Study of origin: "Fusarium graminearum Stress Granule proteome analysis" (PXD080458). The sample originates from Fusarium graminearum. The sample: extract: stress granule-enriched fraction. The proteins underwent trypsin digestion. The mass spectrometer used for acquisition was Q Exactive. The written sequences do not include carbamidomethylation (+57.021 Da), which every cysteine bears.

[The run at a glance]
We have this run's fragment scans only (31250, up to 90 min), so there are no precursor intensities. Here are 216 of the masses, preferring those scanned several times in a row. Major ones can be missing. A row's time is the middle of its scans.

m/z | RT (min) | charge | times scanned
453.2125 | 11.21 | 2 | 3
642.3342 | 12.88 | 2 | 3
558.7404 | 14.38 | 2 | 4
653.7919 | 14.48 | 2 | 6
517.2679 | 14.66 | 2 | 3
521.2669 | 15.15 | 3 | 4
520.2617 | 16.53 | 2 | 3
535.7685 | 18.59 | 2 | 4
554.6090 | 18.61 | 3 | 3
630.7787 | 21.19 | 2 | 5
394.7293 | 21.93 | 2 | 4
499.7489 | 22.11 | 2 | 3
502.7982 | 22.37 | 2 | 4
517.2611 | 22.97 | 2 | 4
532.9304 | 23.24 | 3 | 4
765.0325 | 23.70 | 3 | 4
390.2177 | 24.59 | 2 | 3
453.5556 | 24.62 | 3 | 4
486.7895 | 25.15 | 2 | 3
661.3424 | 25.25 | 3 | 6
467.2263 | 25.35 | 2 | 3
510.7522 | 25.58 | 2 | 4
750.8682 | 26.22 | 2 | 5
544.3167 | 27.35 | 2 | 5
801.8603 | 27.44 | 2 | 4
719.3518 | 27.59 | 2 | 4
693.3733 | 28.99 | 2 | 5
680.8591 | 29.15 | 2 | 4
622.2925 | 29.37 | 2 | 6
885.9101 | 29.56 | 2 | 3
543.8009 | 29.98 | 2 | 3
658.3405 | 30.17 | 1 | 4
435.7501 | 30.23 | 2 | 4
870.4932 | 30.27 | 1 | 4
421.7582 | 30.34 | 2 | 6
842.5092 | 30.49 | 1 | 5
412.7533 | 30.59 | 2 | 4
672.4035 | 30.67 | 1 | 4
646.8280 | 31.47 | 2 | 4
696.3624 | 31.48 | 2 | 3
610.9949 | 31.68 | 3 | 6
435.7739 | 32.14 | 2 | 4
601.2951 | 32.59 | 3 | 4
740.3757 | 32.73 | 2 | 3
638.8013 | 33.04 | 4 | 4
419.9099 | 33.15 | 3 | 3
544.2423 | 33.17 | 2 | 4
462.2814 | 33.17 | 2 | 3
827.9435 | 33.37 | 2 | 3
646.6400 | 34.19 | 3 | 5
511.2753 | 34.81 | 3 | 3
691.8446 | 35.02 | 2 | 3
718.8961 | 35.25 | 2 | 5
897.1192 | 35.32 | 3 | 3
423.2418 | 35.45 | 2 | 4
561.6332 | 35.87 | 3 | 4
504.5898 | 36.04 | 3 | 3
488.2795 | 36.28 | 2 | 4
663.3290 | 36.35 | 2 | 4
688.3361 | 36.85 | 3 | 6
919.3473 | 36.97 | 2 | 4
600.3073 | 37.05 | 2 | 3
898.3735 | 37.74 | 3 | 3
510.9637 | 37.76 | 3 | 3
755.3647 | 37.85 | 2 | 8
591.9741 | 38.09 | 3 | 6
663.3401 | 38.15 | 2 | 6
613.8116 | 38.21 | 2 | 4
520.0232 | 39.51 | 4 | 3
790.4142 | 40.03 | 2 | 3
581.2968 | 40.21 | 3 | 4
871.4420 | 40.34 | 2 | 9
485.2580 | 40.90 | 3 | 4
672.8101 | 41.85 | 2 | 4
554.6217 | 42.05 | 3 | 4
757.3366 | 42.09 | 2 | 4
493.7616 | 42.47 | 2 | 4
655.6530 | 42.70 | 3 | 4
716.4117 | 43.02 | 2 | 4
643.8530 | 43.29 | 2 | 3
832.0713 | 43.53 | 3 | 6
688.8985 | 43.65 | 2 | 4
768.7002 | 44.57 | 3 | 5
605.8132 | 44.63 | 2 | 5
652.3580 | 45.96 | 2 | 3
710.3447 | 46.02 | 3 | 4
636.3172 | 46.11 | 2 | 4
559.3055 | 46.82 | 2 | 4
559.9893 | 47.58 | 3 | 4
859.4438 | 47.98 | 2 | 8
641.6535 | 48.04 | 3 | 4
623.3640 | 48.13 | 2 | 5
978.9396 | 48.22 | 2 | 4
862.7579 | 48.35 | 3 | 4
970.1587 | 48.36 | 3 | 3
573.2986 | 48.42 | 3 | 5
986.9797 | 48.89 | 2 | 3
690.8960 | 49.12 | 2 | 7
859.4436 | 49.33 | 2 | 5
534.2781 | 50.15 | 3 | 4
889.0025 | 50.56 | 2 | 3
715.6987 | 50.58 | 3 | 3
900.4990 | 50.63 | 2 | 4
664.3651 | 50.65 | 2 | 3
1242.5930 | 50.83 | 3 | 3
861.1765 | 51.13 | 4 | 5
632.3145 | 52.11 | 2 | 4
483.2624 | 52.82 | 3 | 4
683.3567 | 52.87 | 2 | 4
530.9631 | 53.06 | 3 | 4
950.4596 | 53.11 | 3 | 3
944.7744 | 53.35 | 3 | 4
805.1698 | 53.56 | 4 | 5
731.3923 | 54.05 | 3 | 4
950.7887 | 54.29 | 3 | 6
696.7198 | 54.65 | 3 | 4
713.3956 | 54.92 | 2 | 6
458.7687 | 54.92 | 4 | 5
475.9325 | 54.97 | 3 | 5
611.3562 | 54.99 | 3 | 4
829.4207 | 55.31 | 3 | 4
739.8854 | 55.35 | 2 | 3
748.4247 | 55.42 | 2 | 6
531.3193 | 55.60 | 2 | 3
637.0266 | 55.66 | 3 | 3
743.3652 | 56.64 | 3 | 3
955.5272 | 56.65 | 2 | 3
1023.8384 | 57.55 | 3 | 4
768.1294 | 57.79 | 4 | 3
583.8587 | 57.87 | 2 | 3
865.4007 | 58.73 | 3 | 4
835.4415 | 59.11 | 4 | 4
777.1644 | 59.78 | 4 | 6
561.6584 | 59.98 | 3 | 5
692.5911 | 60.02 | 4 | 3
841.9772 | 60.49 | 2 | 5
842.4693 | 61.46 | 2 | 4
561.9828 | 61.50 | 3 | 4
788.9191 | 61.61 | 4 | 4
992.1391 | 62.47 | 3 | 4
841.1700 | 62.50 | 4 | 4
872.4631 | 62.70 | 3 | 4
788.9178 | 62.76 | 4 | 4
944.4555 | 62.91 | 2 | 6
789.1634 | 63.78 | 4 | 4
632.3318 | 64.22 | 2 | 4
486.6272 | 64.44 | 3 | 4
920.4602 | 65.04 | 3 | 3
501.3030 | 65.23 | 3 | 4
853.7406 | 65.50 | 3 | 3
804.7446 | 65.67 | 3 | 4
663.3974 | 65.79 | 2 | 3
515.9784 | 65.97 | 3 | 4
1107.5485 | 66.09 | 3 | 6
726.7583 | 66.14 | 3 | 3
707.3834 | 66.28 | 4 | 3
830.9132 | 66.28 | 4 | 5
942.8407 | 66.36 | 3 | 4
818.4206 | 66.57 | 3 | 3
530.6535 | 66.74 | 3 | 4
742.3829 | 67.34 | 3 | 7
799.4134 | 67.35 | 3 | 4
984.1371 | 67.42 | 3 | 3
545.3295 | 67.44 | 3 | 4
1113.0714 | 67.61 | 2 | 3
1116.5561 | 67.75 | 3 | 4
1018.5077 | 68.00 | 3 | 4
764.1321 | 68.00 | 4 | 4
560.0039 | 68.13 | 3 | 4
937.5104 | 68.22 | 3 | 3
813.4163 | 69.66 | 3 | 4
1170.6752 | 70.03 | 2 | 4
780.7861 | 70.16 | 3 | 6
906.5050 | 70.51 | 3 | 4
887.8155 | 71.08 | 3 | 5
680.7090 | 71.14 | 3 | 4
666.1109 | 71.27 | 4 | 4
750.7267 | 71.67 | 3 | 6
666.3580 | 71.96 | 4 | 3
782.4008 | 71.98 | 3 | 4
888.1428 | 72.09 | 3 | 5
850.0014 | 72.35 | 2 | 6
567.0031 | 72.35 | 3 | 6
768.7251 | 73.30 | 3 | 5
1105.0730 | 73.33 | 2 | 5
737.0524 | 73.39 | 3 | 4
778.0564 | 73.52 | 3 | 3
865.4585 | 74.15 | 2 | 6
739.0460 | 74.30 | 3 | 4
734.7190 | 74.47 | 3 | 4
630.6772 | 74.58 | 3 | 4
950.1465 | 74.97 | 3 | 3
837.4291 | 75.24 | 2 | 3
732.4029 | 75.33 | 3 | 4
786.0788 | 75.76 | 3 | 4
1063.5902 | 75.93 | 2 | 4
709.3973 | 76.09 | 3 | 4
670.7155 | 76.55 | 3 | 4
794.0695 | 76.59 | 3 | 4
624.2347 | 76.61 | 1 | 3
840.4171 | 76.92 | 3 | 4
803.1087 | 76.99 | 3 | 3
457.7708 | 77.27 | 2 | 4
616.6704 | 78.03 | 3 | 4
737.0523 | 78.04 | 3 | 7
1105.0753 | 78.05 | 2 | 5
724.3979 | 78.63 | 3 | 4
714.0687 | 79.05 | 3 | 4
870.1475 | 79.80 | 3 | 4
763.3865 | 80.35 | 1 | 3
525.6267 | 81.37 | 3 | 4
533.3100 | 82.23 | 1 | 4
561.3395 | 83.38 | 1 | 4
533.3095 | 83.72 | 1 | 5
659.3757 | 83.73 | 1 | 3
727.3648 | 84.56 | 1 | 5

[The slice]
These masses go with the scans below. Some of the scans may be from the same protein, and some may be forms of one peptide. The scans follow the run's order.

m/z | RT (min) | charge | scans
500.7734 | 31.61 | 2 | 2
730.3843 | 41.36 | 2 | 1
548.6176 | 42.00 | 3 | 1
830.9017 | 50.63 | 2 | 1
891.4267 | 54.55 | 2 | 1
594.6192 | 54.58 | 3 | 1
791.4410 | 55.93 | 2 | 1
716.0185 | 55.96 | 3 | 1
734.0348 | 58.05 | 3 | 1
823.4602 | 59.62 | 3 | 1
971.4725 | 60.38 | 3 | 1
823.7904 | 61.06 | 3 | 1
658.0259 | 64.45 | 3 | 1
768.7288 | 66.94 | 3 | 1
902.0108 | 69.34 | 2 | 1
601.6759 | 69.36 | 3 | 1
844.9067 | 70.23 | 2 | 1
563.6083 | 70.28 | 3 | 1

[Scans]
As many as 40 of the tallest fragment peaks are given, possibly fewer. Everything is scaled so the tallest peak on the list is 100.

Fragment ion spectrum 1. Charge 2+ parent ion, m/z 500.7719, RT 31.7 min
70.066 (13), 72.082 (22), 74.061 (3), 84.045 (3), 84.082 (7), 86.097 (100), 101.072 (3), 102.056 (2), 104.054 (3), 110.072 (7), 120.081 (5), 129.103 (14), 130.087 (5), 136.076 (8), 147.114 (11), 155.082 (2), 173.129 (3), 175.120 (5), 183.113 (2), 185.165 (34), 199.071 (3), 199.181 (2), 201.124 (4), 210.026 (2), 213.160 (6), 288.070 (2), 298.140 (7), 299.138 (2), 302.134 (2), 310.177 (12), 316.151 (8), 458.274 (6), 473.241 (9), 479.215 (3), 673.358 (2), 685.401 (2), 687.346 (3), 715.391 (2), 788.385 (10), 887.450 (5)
Explained peaks: 147.114 (y1), 310.177 (y2), 473.241 (y3), 673.358 (y5), 788.385 (y6), 887.450 (y7), 213.160 (b2), 129.103 (y1-H2O), 130.087 (y1-NH3), 185.165 (a2), 173.129 (internal SI-CO), 183.113 (internal SI-H2O), 201.124 (internal SI), 298.140 (internal DSI-H2O), 302.134 (internal VDS), 316.151 (internal DSI), 479.215 (internal DSIY), 72.082 (V immonium), 84.082 (K-NH3 immonium), 86.097 (L/I immonium), 136.076 (Y immonium)
Candidates, best first:
1. IVDSIYYK (prob. 0.99)

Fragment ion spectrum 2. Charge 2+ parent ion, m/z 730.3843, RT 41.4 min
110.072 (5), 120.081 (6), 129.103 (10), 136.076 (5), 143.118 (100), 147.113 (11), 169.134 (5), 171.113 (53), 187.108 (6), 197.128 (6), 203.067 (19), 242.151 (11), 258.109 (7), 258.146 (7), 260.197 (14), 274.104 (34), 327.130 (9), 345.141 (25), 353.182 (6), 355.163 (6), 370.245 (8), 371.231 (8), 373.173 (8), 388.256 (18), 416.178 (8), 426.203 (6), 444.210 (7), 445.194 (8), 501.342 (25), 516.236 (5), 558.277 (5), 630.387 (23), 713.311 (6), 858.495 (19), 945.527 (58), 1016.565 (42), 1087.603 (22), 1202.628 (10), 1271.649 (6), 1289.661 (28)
Explained peaks: 147.113 (y1), 260.197 (y2), 388.256 (y3), 501.342 (y4), 630.387 (y5), 858.495 (y7), 945.527 (y8), 1016.565 (y9), 1087.603 (y10), 1202.628 (y11), 1289.661 (y12), 171.113 (b2), 258.146 (b3), 373.173 (b4), 444.210 (b5), 129.103 (y1-H2O), 370.245 (y3-H2O), 371.231 (y3-NH3), 1271.649 (y12-H2O), 355.163 (b4-H2O), 426.203 (b5-H2O), 713.311 (b8-H2O), 143.118 (a2), 187.108 (internal VS), 203.067 (internal SD), 242.151 (internal LQ), 258.109 (internal DAA), 274.104 (internal SDA), 345.141 (internal SDAA), 445.194 (internal SEVE)
Candidates, best first:
1. AVSDAASEVELQLK (prob. 0.99)

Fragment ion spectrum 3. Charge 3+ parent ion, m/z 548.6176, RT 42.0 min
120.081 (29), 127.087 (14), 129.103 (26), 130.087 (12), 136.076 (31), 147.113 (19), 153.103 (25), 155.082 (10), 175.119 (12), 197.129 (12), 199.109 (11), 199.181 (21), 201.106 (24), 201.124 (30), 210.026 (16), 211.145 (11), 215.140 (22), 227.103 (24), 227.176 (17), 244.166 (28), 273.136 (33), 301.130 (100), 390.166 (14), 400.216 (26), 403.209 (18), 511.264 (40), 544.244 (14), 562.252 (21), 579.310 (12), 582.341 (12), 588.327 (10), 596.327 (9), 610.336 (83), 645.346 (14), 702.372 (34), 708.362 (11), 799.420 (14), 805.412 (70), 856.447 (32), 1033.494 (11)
Explained peaks: 147.113 (y1), 244.166 (y2), 579.310 (y5), 708.362 (y6), 805.412 (y7), 403.209 (y7++), 1033.494 (y9), 301.130 (b2), 511.264 (b4), 610.336 (b5), 129.103 (y1-H2O), 130.087 (y1-NH3), 273.136 (a2), 582.341 (a5), 197.129 (internal VP), 199.109 (internal PE-CO), 211.145 (internal PI), 227.103 (internal PE), 390.166 (internal PEY), 562.252 (internal PEYTA), 136.076 (Y immonium)
Candidates, best first:
1. HYPIVPMPEYTAPK isolated at M+1 (prob. 0.99)

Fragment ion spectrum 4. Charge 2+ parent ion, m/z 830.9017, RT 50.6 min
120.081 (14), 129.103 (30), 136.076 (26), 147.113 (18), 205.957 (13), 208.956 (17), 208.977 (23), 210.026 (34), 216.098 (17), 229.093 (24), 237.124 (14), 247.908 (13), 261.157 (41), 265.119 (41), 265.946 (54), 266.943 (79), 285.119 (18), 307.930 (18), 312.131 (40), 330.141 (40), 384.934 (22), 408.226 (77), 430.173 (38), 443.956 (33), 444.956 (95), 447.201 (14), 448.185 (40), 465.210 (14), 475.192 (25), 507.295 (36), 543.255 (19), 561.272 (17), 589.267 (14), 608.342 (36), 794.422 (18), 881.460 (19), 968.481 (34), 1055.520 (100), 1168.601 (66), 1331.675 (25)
Explained peaks: 147.113 (y1), 261.157 (y2), 408.226 (y3), 507.295 (y4), 608.342 (y5), 794.422 (y6), 881.460 (y7), 968.481 (y8), 1055.520 (y9), 1168.601 (y10), 1331.675 (y11), 229.093 (b3), 330.141 (b4), 129.103 (y1-H2O), 312.131 (b4-H2O), 475.192 (b5-H2O), 589.267 (b6-NH3), 216.098 (internal NT), 237.124 (internal TY-CO), 265.119 (internal TY), 448.185 (internal SSSW), 120.081 (F immonium), 136.076 (Y immonium)
Candidates, best first:
1. GGNTYLSSSWTVFNK (prob. 0.99)

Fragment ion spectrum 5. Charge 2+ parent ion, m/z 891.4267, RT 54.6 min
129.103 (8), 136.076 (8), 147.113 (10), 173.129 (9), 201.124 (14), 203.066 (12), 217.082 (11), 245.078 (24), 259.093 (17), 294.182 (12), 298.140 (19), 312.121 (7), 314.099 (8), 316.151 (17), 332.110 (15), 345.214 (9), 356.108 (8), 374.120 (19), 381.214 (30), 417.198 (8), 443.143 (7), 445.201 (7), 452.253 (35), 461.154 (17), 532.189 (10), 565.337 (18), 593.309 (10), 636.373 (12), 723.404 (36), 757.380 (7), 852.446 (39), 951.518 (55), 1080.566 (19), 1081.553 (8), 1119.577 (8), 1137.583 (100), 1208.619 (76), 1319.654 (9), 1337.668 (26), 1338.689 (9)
Explained peaks: 147.113 (y1), 294.182 (y2), 381.214 (y3), 452.253 (y4), 565.337 (y5), 636.373 (y6), 723.404 (y7), 852.446 (y8), 951.518 (y9), 1080.566 (y10), 1137.583 (y11), 1208.619 (y12), 1337.668 (y13), 201.124 (b2), 316.151 (b3), 445.201 (b4), 129.103 (y1-H2O), 1119.577 (y11-H2O), 1319.654 (y13-H2O), 298.140 (b3-H2O), 173.129 (a2), 417.198 (a4), 203.066 (internal SD), 217.082 (internal ES), 245.078 (internal DE), 259.093 (internal EE), 314.099 (internal SDE-H2O), 332.110 (internal SDE), 356.108 (internal DEE-H2O), 374.120 (internal DEE), 461.154 (internal SDEE)
Candidates, best first:
1. LSDEEAGEVESALASFK (prob. 0.99)

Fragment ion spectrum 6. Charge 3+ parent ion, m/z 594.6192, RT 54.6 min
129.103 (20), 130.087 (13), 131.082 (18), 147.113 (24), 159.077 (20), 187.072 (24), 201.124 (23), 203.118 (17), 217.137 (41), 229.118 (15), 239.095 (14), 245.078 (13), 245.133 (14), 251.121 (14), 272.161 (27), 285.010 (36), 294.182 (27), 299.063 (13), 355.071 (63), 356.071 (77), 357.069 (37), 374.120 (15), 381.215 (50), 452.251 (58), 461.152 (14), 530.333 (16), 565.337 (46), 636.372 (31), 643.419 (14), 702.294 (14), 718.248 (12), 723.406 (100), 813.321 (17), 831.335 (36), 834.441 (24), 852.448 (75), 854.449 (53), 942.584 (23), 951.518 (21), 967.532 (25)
The same neutral mass as scan 5, in a different charge state and at about the same time. Shared peaks include that scan's y2, y3, y4, y5, y6, y7, y8 and y9.
Explained peaks: 147.113 (y1), 294.182 (y2), 381.215 (y3), 452.251 (y4), 565.337 (y5), 636.372 (y6), 723.406 (y7), 852.448 (y8), 951.518 (y9), 201.124 (b2), 702.294 (b7), 831.335 (b8), 129.103 (y1-H2O), 130.087 (y1-NH3), 834.441 (y8-H2O), 813.321 (b8-H2O), 131.082 (internal SA-CO), 159.077 (internal SA), 187.072 (internal GE), 229.118 (internal EV), 245.078 (internal DE), 272.161 (internal SAL), 374.120 (internal DEE), 461.152 (internal SDEE)
Candidates, best first:
1. LSDEEAGEVESALASFK (prob. 0.99)

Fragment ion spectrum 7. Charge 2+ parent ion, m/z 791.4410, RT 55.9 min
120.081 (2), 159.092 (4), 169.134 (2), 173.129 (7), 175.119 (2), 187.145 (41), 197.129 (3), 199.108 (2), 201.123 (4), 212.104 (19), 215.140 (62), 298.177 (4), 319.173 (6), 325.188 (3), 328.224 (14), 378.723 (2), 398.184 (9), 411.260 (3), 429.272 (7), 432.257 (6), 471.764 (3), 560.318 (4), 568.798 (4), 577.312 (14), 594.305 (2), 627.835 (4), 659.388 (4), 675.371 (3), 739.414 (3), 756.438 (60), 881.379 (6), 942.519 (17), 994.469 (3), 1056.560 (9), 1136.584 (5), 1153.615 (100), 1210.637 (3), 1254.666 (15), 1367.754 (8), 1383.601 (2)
Explained peaks: 175.119 (y1), 319.173 (y3), 432.257 (y4), 560.318 (y5), 659.388 (y6), 756.438 (y7), 378.723 (y7++), 942.519 (y8), 471.764 (y8++), 1056.560 (y9), 1153.615 (y10), 577.312 (y10++), 1254.666 (y11), 627.835 (y11++), 1367.754 (y12), 215.140 (b2), 328.224 (b3), 429.272 (b4), 739.414 (y7-NH3), 1136.584 (y10-NH3), 568.798 (y10-NH3++), 675.371 (y12-H2O++), 197.129 (b2-H2O), 411.260 (b4-H2O), 187.145 (a2), 173.129 (internal LS-CO), 199.108 (internal TP), 201.123 (internal LS), 212.104 (internal PN), 325.188 (internal PVQ), 398.184 (internal PNW), 594.305 (internal PNWPV), 159.092 (W immonium)
Candidates, best first:
1. TLLTPNWPVQLSGR (prob. 0.99)

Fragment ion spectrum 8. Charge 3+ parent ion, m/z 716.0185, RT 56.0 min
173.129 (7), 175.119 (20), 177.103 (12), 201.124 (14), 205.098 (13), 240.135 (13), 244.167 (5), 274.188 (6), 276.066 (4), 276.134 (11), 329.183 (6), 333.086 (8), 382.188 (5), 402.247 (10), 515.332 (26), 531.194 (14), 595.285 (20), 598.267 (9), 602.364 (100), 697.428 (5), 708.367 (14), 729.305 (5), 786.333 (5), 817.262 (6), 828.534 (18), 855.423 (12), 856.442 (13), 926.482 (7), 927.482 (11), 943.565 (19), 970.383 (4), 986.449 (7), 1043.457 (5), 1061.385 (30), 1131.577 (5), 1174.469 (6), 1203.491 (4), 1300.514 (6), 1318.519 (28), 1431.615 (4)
Explained peaks: 175.119 (y1), 274.188 (y2), 402.247 (y3), 515.332 (y4), 602.364 (y5), 828.534 (y7), 943.565 (y8), 986.449 (b9), 1043.457 (b10), 1203.491 (b11), 1318.519 (b12), 1431.615 (b13), 697.428 (y6-H2O), 240.135 (b3-H2O), 1300.514 (b12-H2O), 173.129 (internal SL-CO), 201.124 (internal SL), 276.066 (internal CD), 329.183 (internal SLQ), 333.086 (internal GCD), 382.188 (internal PFH), 598.267 (internal PFHTD), 729.305 (internal PFHTDM)
Candidates, best first:
1. GSLPFHTDMGCDILSLQVR (prob. 0.99)

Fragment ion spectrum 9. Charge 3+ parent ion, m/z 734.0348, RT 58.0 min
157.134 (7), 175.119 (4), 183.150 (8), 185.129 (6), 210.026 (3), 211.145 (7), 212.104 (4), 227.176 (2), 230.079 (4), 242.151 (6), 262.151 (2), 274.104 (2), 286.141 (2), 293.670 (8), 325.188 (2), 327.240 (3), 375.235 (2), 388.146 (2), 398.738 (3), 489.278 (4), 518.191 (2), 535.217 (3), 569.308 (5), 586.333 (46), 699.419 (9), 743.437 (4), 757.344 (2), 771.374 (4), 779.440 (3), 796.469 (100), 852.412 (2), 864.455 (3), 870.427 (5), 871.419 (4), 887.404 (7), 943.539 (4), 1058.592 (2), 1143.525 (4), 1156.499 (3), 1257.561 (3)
Explained peaks: 175.119 (y1), 262.151 (y2), 375.235 (y3), 489.278 (y4), 586.333 (y5), 293.670 (y5++), 699.419 (y6), 796.469 (y7), 398.738 (y7++), 943.539 (y8), 185.129 (b2), 242.151 (b3), 870.427 (b9), 1143.525 (b12), 1257.561 (b13), 569.308 (y5-NH3), 779.440 (y7-NH3), 852.412 (b9-H2O), 157.134 (a2), 183.150 (internal PL-CO), 211.145 (internal PL), 212.104 (internal PN), 230.079 (internal DN), 274.104 (internal SAD), 286.141 (internal GLD), 325.188 (internal LPN), 388.146 (internal SADN)
Candidates, best first:
1. ALGLDGDEVSADNFPLPNLSR (prob. 0.99)

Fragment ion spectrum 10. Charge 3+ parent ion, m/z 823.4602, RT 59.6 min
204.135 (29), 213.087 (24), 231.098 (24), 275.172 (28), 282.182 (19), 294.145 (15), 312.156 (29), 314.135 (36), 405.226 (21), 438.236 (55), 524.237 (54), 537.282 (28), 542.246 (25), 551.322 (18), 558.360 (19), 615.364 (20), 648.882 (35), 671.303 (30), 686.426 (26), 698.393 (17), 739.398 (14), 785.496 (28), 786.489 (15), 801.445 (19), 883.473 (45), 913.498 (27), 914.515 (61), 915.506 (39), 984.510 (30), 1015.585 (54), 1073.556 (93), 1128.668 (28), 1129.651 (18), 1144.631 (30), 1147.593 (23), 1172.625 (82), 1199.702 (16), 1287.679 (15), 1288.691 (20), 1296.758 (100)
Explained peaks: 558.360 (y5), 686.426 (y6), 785.496 (y7), 1015.585 (y9), 1128.668 (y10), 1199.702 (y11), 1296.758 (y12), 648.882 (y12++), 405.226 (b4), 615.364 (b6), 801.445 (b7), 1073.556 (b10), 537.282 (b10++), 1172.625 (b11), 883.473 (b17-NH3++), 1144.631 (a11), 213.087 (internal TE-H2O), 231.098 (internal TE), 282.182 (internal PAL)
Candidates, best first:
1. LGPHPIWTNGVPALTEVQLNALK (prob. 0.99)

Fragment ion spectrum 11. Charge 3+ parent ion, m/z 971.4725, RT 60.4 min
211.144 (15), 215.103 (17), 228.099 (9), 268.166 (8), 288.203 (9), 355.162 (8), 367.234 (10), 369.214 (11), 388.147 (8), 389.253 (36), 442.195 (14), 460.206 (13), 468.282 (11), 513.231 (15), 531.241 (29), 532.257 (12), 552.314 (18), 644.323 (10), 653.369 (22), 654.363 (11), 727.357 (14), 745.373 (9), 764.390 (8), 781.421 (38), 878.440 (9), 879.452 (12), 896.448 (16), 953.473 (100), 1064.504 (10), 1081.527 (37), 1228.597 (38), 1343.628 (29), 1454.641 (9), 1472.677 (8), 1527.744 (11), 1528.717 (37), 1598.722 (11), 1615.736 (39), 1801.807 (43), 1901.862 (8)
Explained peaks: 288.203 (y2), 389.253 (y3), 552.314 (y4), 653.369 (y5), 781.421 (y6), 896.448 (y7), 953.473 (y8), 1081.527 (y9), 1228.597 (y10), 1343.628 (y11), 1528.717 (y13), 1615.736 (y14), 1801.807 (y15), 215.103 (b2), 460.206 (b5), 531.241 (b6), 644.323 (b7), 745.373 (b8), 764.390 (y6-NH3), 878.440 (y7-H2O), 1064.504 (y9-NH3), 532.257 (y9-H2O++), 1454.641 (y12-NH3), 1598.722 (y14-NH3), 442.195 (b5-H2O), 513.231 (b6-H2O), 727.357 (b8-H2O), 211.144 (internal PL), 268.166 (internal GPL), 367.234 (internal GPLV), 369.214 (internal LTGP), 388.147 (internal SGQD)
Candidates, best first:
1. DVSSAALTGPLVWSGQDFQGDQTYTLR (prob. 0.99)

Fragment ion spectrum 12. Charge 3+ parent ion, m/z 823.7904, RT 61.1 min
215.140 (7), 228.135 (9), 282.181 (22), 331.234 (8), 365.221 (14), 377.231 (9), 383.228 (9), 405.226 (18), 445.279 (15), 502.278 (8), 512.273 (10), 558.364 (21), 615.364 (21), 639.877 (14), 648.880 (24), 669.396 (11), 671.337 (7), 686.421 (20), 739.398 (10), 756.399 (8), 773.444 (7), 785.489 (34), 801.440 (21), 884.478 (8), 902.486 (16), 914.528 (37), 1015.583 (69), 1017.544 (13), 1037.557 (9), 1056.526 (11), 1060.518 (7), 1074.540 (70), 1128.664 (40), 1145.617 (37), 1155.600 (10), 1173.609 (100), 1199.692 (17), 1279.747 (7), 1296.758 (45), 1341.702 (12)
Relative to scan 10, the neutral mass is about 0.99 Da heavier. Recurring here: that scan's y5, y6, y7, y9, y10, y11, y12 and y12++. Moved by the same mass: scan 10's b10 to 1074.540, b11 to 1173.609.
Explained peaks: 331.234 (y3), 445.279 (y4), 558.364 (y5), 686.421 (y6), 785.489 (y7), 914.528 (y8), 1015.583 (y9), 1128.664 (y10), 1199.692 (y11), 1296.758 (y12), 648.880 (y12++), 405.226 (b4), 502.278 (b5), 615.364 (b6), 801.440 (b7), 902.486 (b8), 1074.540 (b10), 1173.609 (b11), 1341.702 (b13), 669.396 (y6-NH3), 1279.747 (y12-NH3), 639.877 (y12-H2O++), 884.478 (b8-H2O), 1056.526 (b10-H2O), 1155.600 (b11-H2O), 377.231 (a4), 773.444 (a7), 1145.617 (a11), 215.140 (internal LT), 228.135 (internal VQ), 282.181 (internal PAL), 383.228 (internal PALT), 512.273 (internal PALTE)
Candidates, best first:
1. LGPHPIWTN(deam)GVPALTEVQLNALK (prob. 0.95)

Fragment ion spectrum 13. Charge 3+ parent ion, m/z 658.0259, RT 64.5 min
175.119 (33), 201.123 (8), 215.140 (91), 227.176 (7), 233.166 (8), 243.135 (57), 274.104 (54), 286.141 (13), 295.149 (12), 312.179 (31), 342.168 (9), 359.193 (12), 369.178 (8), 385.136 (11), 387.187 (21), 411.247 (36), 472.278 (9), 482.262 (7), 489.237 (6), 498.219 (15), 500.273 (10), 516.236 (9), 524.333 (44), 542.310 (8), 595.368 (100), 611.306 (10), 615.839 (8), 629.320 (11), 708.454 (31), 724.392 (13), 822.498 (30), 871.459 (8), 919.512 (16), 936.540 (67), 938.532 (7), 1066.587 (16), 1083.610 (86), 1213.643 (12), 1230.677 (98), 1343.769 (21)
Explained peaks: 175.119 (y1), 312.179 (y2), 411.247 (y3), 524.333 (y4), 595.368 (y5), 708.454 (y6), 822.498 (y7), 936.540 (y8), 1083.610 (y9), 542.310 (y9++), 1230.677 (y10), 615.839 (y10++), 1343.769 (y11), 243.135 (b2), 516.236 (b5), 629.320 (b6), 295.149 (y2-NH3), 919.512 (y8-NH3), 1066.587 (y9-NH3), 1213.643 (y10-NH3), 498.219 (b5-H2O), 611.306 (b6-H2O), 724.392 (b7-H2O), 871.459 (b8-H2O), 215.140 (a2), 227.176 (internal LL), 274.104 (internal TGD), 286.141 (internal GDL), 387.187 (internal TGDL)
Candidates, best first:
1. LETGDLLFFNNLALVHR (prob. 0.99)

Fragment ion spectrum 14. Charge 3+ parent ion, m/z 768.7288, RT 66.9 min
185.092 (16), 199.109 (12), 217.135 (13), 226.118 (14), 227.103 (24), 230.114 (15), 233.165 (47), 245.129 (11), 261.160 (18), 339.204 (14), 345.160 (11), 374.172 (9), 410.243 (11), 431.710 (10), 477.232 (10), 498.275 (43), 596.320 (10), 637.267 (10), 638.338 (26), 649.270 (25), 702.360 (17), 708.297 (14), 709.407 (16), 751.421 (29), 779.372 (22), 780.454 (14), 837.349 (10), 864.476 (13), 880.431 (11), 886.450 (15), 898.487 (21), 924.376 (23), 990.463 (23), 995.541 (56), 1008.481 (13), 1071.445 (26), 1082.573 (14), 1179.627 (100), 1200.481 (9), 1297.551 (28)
Explained peaks: 638.338 (y5), 751.421 (y6), 898.487 (y7), 995.541 (y8), 498.275 (y8++), 1082.573 (y9), 1179.627 (y10), 261.160 (b2), 779.372 (b8-H2O), 880.431 (b9-H2O), 1008.481 (b10-H2O), 233.165 (a2), 185.092 (internal PS), 217.135 (internal PF-CO), 230.114 (internal TQ), 245.129 (internal PF), 345.160 (internal CLA)
Candidates, best first:
1. FIGGTYGTTQVPSPFLCLAFK (prob. 0.90)

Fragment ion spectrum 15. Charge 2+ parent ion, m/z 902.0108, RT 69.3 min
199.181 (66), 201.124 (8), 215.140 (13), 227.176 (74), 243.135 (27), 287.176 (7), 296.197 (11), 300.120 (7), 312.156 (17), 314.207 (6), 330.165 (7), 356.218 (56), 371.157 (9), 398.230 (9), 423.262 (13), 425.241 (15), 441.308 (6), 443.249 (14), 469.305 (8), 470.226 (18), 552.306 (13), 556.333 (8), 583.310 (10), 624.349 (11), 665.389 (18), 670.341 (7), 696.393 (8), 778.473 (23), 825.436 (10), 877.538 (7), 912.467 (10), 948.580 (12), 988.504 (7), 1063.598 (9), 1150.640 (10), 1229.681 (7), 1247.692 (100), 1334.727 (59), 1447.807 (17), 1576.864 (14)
Explained peaks: 423.262 (y3), 552.306 (y4), 665.389 (y5), 778.473 (y6), 877.538 (y7), 948.580 (y8), 1063.598 (y9), 1150.640 (y10), 1247.692 (y11), 624.349 (y11++), 1334.727 (y12), 1447.807 (y13), 1576.864 (y14), 227.176 (b2), 356.218 (b3), 469.305 (b4), 556.333 (b5), 1229.681 (y11-H2O), 199.181 (a2), 441.308 (a4), 201.124 (internal LS), 215.140 (internal LE-CO), 243.135 (internal LE), 300.120 (internal PSD), 312.156 (internal ELS-H2O), 330.165 (internal ELS), 371.157 (internal PSDA), 443.249 (internal LELS), 470.226 (internal PSDAV), 583.310 (internal PSDAVL)
Candidates, best first:
1. LLELSPSDAVLLEYLK (prob. 0.99)

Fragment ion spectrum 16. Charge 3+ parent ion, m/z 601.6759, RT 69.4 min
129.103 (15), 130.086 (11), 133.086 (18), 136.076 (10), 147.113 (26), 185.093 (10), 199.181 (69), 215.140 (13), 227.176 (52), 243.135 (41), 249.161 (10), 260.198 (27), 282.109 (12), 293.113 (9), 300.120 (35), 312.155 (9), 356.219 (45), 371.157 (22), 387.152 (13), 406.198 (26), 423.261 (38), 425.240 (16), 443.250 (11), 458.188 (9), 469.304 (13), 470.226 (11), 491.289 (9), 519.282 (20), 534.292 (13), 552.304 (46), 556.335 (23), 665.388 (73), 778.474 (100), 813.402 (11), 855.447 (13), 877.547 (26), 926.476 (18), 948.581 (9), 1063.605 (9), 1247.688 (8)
The same neutral mass as scan 15, at another charge and at about the same time. The peaks in common include scan 15's y3, y4, y5, y6, y7, y8, y9 and y11.
Explained peaks: 147.113 (y1), 260.198 (y2), 423.261 (y3), 552.304 (y4), 665.388 (y5), 778.474 (y6), 877.547 (y7), 948.581 (y8), 1063.605 (y9), 1247.688 (y11), 227.176 (b2), 356.219 (b3), 469.304 (b4), 556.335 (b5), 855.447 (b8), 926.476 (b9), 129.103 (y1-H2O), 130.086 (y1-NH3), 534.292 (y4-H2O), 199.181 (a2), 185.093 (internal SP), 215.140 (internal LE-CO), 243.135 (internal LE), 282.109 (internal PSD-H2O), 293.113 (internal EY), 300.120 (internal PSD), 371.157 (internal PSDA), 387.152 (internal SPSD), 406.198 (internal LEY), 443.250 (internal LELS), 470.226 (internal PSDAV), 519.282 (internal LLEY), 136.076 (Y immonium)
Candidates, best first:
1. LLELSPSDAVLLEYLK (prob. 0.99)

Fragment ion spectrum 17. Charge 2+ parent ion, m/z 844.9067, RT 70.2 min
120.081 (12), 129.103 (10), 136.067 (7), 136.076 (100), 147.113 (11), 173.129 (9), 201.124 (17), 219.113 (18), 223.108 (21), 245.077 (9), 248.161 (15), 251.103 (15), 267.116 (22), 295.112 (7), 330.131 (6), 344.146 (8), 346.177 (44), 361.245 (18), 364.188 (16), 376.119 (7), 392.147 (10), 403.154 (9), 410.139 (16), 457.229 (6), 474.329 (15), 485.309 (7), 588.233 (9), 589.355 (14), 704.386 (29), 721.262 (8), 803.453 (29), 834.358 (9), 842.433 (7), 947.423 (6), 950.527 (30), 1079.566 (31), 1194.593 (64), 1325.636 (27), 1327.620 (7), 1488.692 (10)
Explained peaks: 147.113 (y1), 248.161 (y2), 361.245 (y3), 474.329 (y4), 589.355 (y5), 704.386 (y6), 803.453 (y7), 950.527 (y8), 1079.566 (y9), 1194.593 (y10), 1325.636 (y11), 1488.692 (y12), 201.124 (b2), 364.188 (b3), 129.103 (y1-H2O), 346.177 (b3-H2O), 173.129 (a2), 223.108 (internal SY-CO), 245.077 (internal DE), 251.103 (internal SY), 267.116 (internal YM-CO), 295.112 (internal YM), 330.131 (internal VDD), 344.146 (internal DDL), 376.119 (internal MDE), 392.147 (internal DEF), 410.139 (internal YMD), 457.229 (internal DDLL), 120.081 (F immonium), 136.076 (Y immonium)
Candidates, best first:
1. LSYMDEFVDDLLTK (prob. 0.99)

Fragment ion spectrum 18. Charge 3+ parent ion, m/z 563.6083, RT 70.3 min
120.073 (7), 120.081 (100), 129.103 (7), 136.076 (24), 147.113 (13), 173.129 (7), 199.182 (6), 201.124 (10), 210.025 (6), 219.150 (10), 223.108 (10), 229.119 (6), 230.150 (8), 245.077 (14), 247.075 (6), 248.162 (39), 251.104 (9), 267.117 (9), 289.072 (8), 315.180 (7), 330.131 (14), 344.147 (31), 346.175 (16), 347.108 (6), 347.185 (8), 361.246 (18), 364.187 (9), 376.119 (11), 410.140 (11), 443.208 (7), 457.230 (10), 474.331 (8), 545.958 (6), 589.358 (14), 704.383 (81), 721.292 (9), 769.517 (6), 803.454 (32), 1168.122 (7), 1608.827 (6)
The same neutral mass as scan 17, in a different charge state and at about the same time. The peaks in common include scan 17's b3, y1, y2, y3, y4, y5, y6 and y7.
Explained peaks: 147.113 (y1), 248.162 (y2), 361.246 (y3), 474.331 (y4), 589.358 (y5), 704.383 (y6), 803.454 (y7), 201.124 (b2), 364.187 (b3), 129.103 (y1-H2O), 230.150 (y2-H2O), 346.175 (b3-H2O), 721.292 (b6-H2O), 173.129 (a2), 223.108 (internal SY-CO), 229.119 (internal DL), 245.077 (internal DE), 247.075 (internal MD), 251.104 (internal SY), 330.131 (internal VDD), 344.147 (internal DDL), 376.119 (internal MDE), 410.140 (internal YMD), 457.230 (internal DDLL), 120.081 (F immonium), 136.076 (Y immonium)
Candidates, best first:
1. LSYMDEFVDDLLTK (prob. 0.99)

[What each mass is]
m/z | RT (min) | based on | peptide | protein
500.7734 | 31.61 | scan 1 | IVDSIYYK | Pre-mRNA-splicing factor 38 (A0A2H3GBK4)
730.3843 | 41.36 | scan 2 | AVSDAASEVELQLK | TauD/TfdA-like domain-containing protein (I1REJ8)
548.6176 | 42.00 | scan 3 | HYPIVPMPEYTAPK isolated at M+1 | TauD/TfdA-like domain-containing protein (I1REJ8)
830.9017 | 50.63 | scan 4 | GGNTYLSSSWTVFNK | TauD/TfdA-like domain-containing protein (I1REJ8)
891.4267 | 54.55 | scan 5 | LSDEEAGEVESALASFK | TauD/TfdA-like domain-containing protein (I1REJ8)
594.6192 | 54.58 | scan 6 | LSDEEAGEVESALASFK | TauD/TfdA-like domain-containing protein (I1REJ8)
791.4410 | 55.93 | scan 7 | TLLTPNWPVQLSGR | TauD/TfdA-like domain-containing protein (I1REJ8)
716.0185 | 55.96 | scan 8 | GSLPFHTDMGCDILSLQVR | TauD/TfdA-like domain-containing protein (I1REJ8)
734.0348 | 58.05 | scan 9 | ALGLDGDEVSADNFPLPNLSR | TauD/TfdA-like domain-containing protein (I1REJ8)
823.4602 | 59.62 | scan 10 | LGPHPIWTNGVPALTEVQLNALK | TauD/TfdA-like domain-containing protein (I1REJ8)
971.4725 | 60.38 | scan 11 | DVSSAALTGPLVWSGQDFQGDQTYTLR | TauD/TfdA-like domain-containing protein (I1REJ8)
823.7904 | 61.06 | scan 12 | LGPHPIWTN(deam)GVPALTEVQLNALK | TauD/TfdA-like domain-containing protein (I1REJ8)
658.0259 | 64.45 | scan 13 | LETGDLLFFNNLALVHR | TauD/TfdA-like domain-containing protein (I1REJ8)
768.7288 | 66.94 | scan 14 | FIGGTYGTTQVPSPFLCLAFK | Pre-mRNA-splicing factor 38 (A0A2H3GBK4)
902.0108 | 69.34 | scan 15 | LLELSPSDAVLLEYLK | Pre-mRNA-splicing factor 38 (A0A2H3GBK4)
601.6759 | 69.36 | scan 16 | LLELSPSDAVLLEYLK | Pre-mRNA-splicing factor 38 (A0A2H3GBK4)
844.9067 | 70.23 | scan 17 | LSYMDEFVDDLLTK | Pre-mRNA-splicing factor 38 (A0A2H3GBK4)
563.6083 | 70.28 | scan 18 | LSYMDEFVDDLLTK | Pre-mRNA-splicing factor 38 (A0A2H3GBK4)

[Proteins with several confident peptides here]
- Scans 1, 14, 15, 16, 17 and 18: 4 peptides of Pre-mRNA-splicing factor 38 (FUG_LOCUS72990, A0A2H3GBK4, Gibberella zeae). These scans cover residues 44-51, 72-108 and 158-171 of its 258 residues.
- Scans 2, 3, 4, 5, 6, 7, 8, 9, 10, 11, 12 and 13: 10 peptides of TauD/TfdA-like domain-containing protein (I1REJ8, Gibberella zeae). These scans cover residues 34-98, 177-195, 201-215, 226-239, 265-318 and 368-381 of its 400 residues.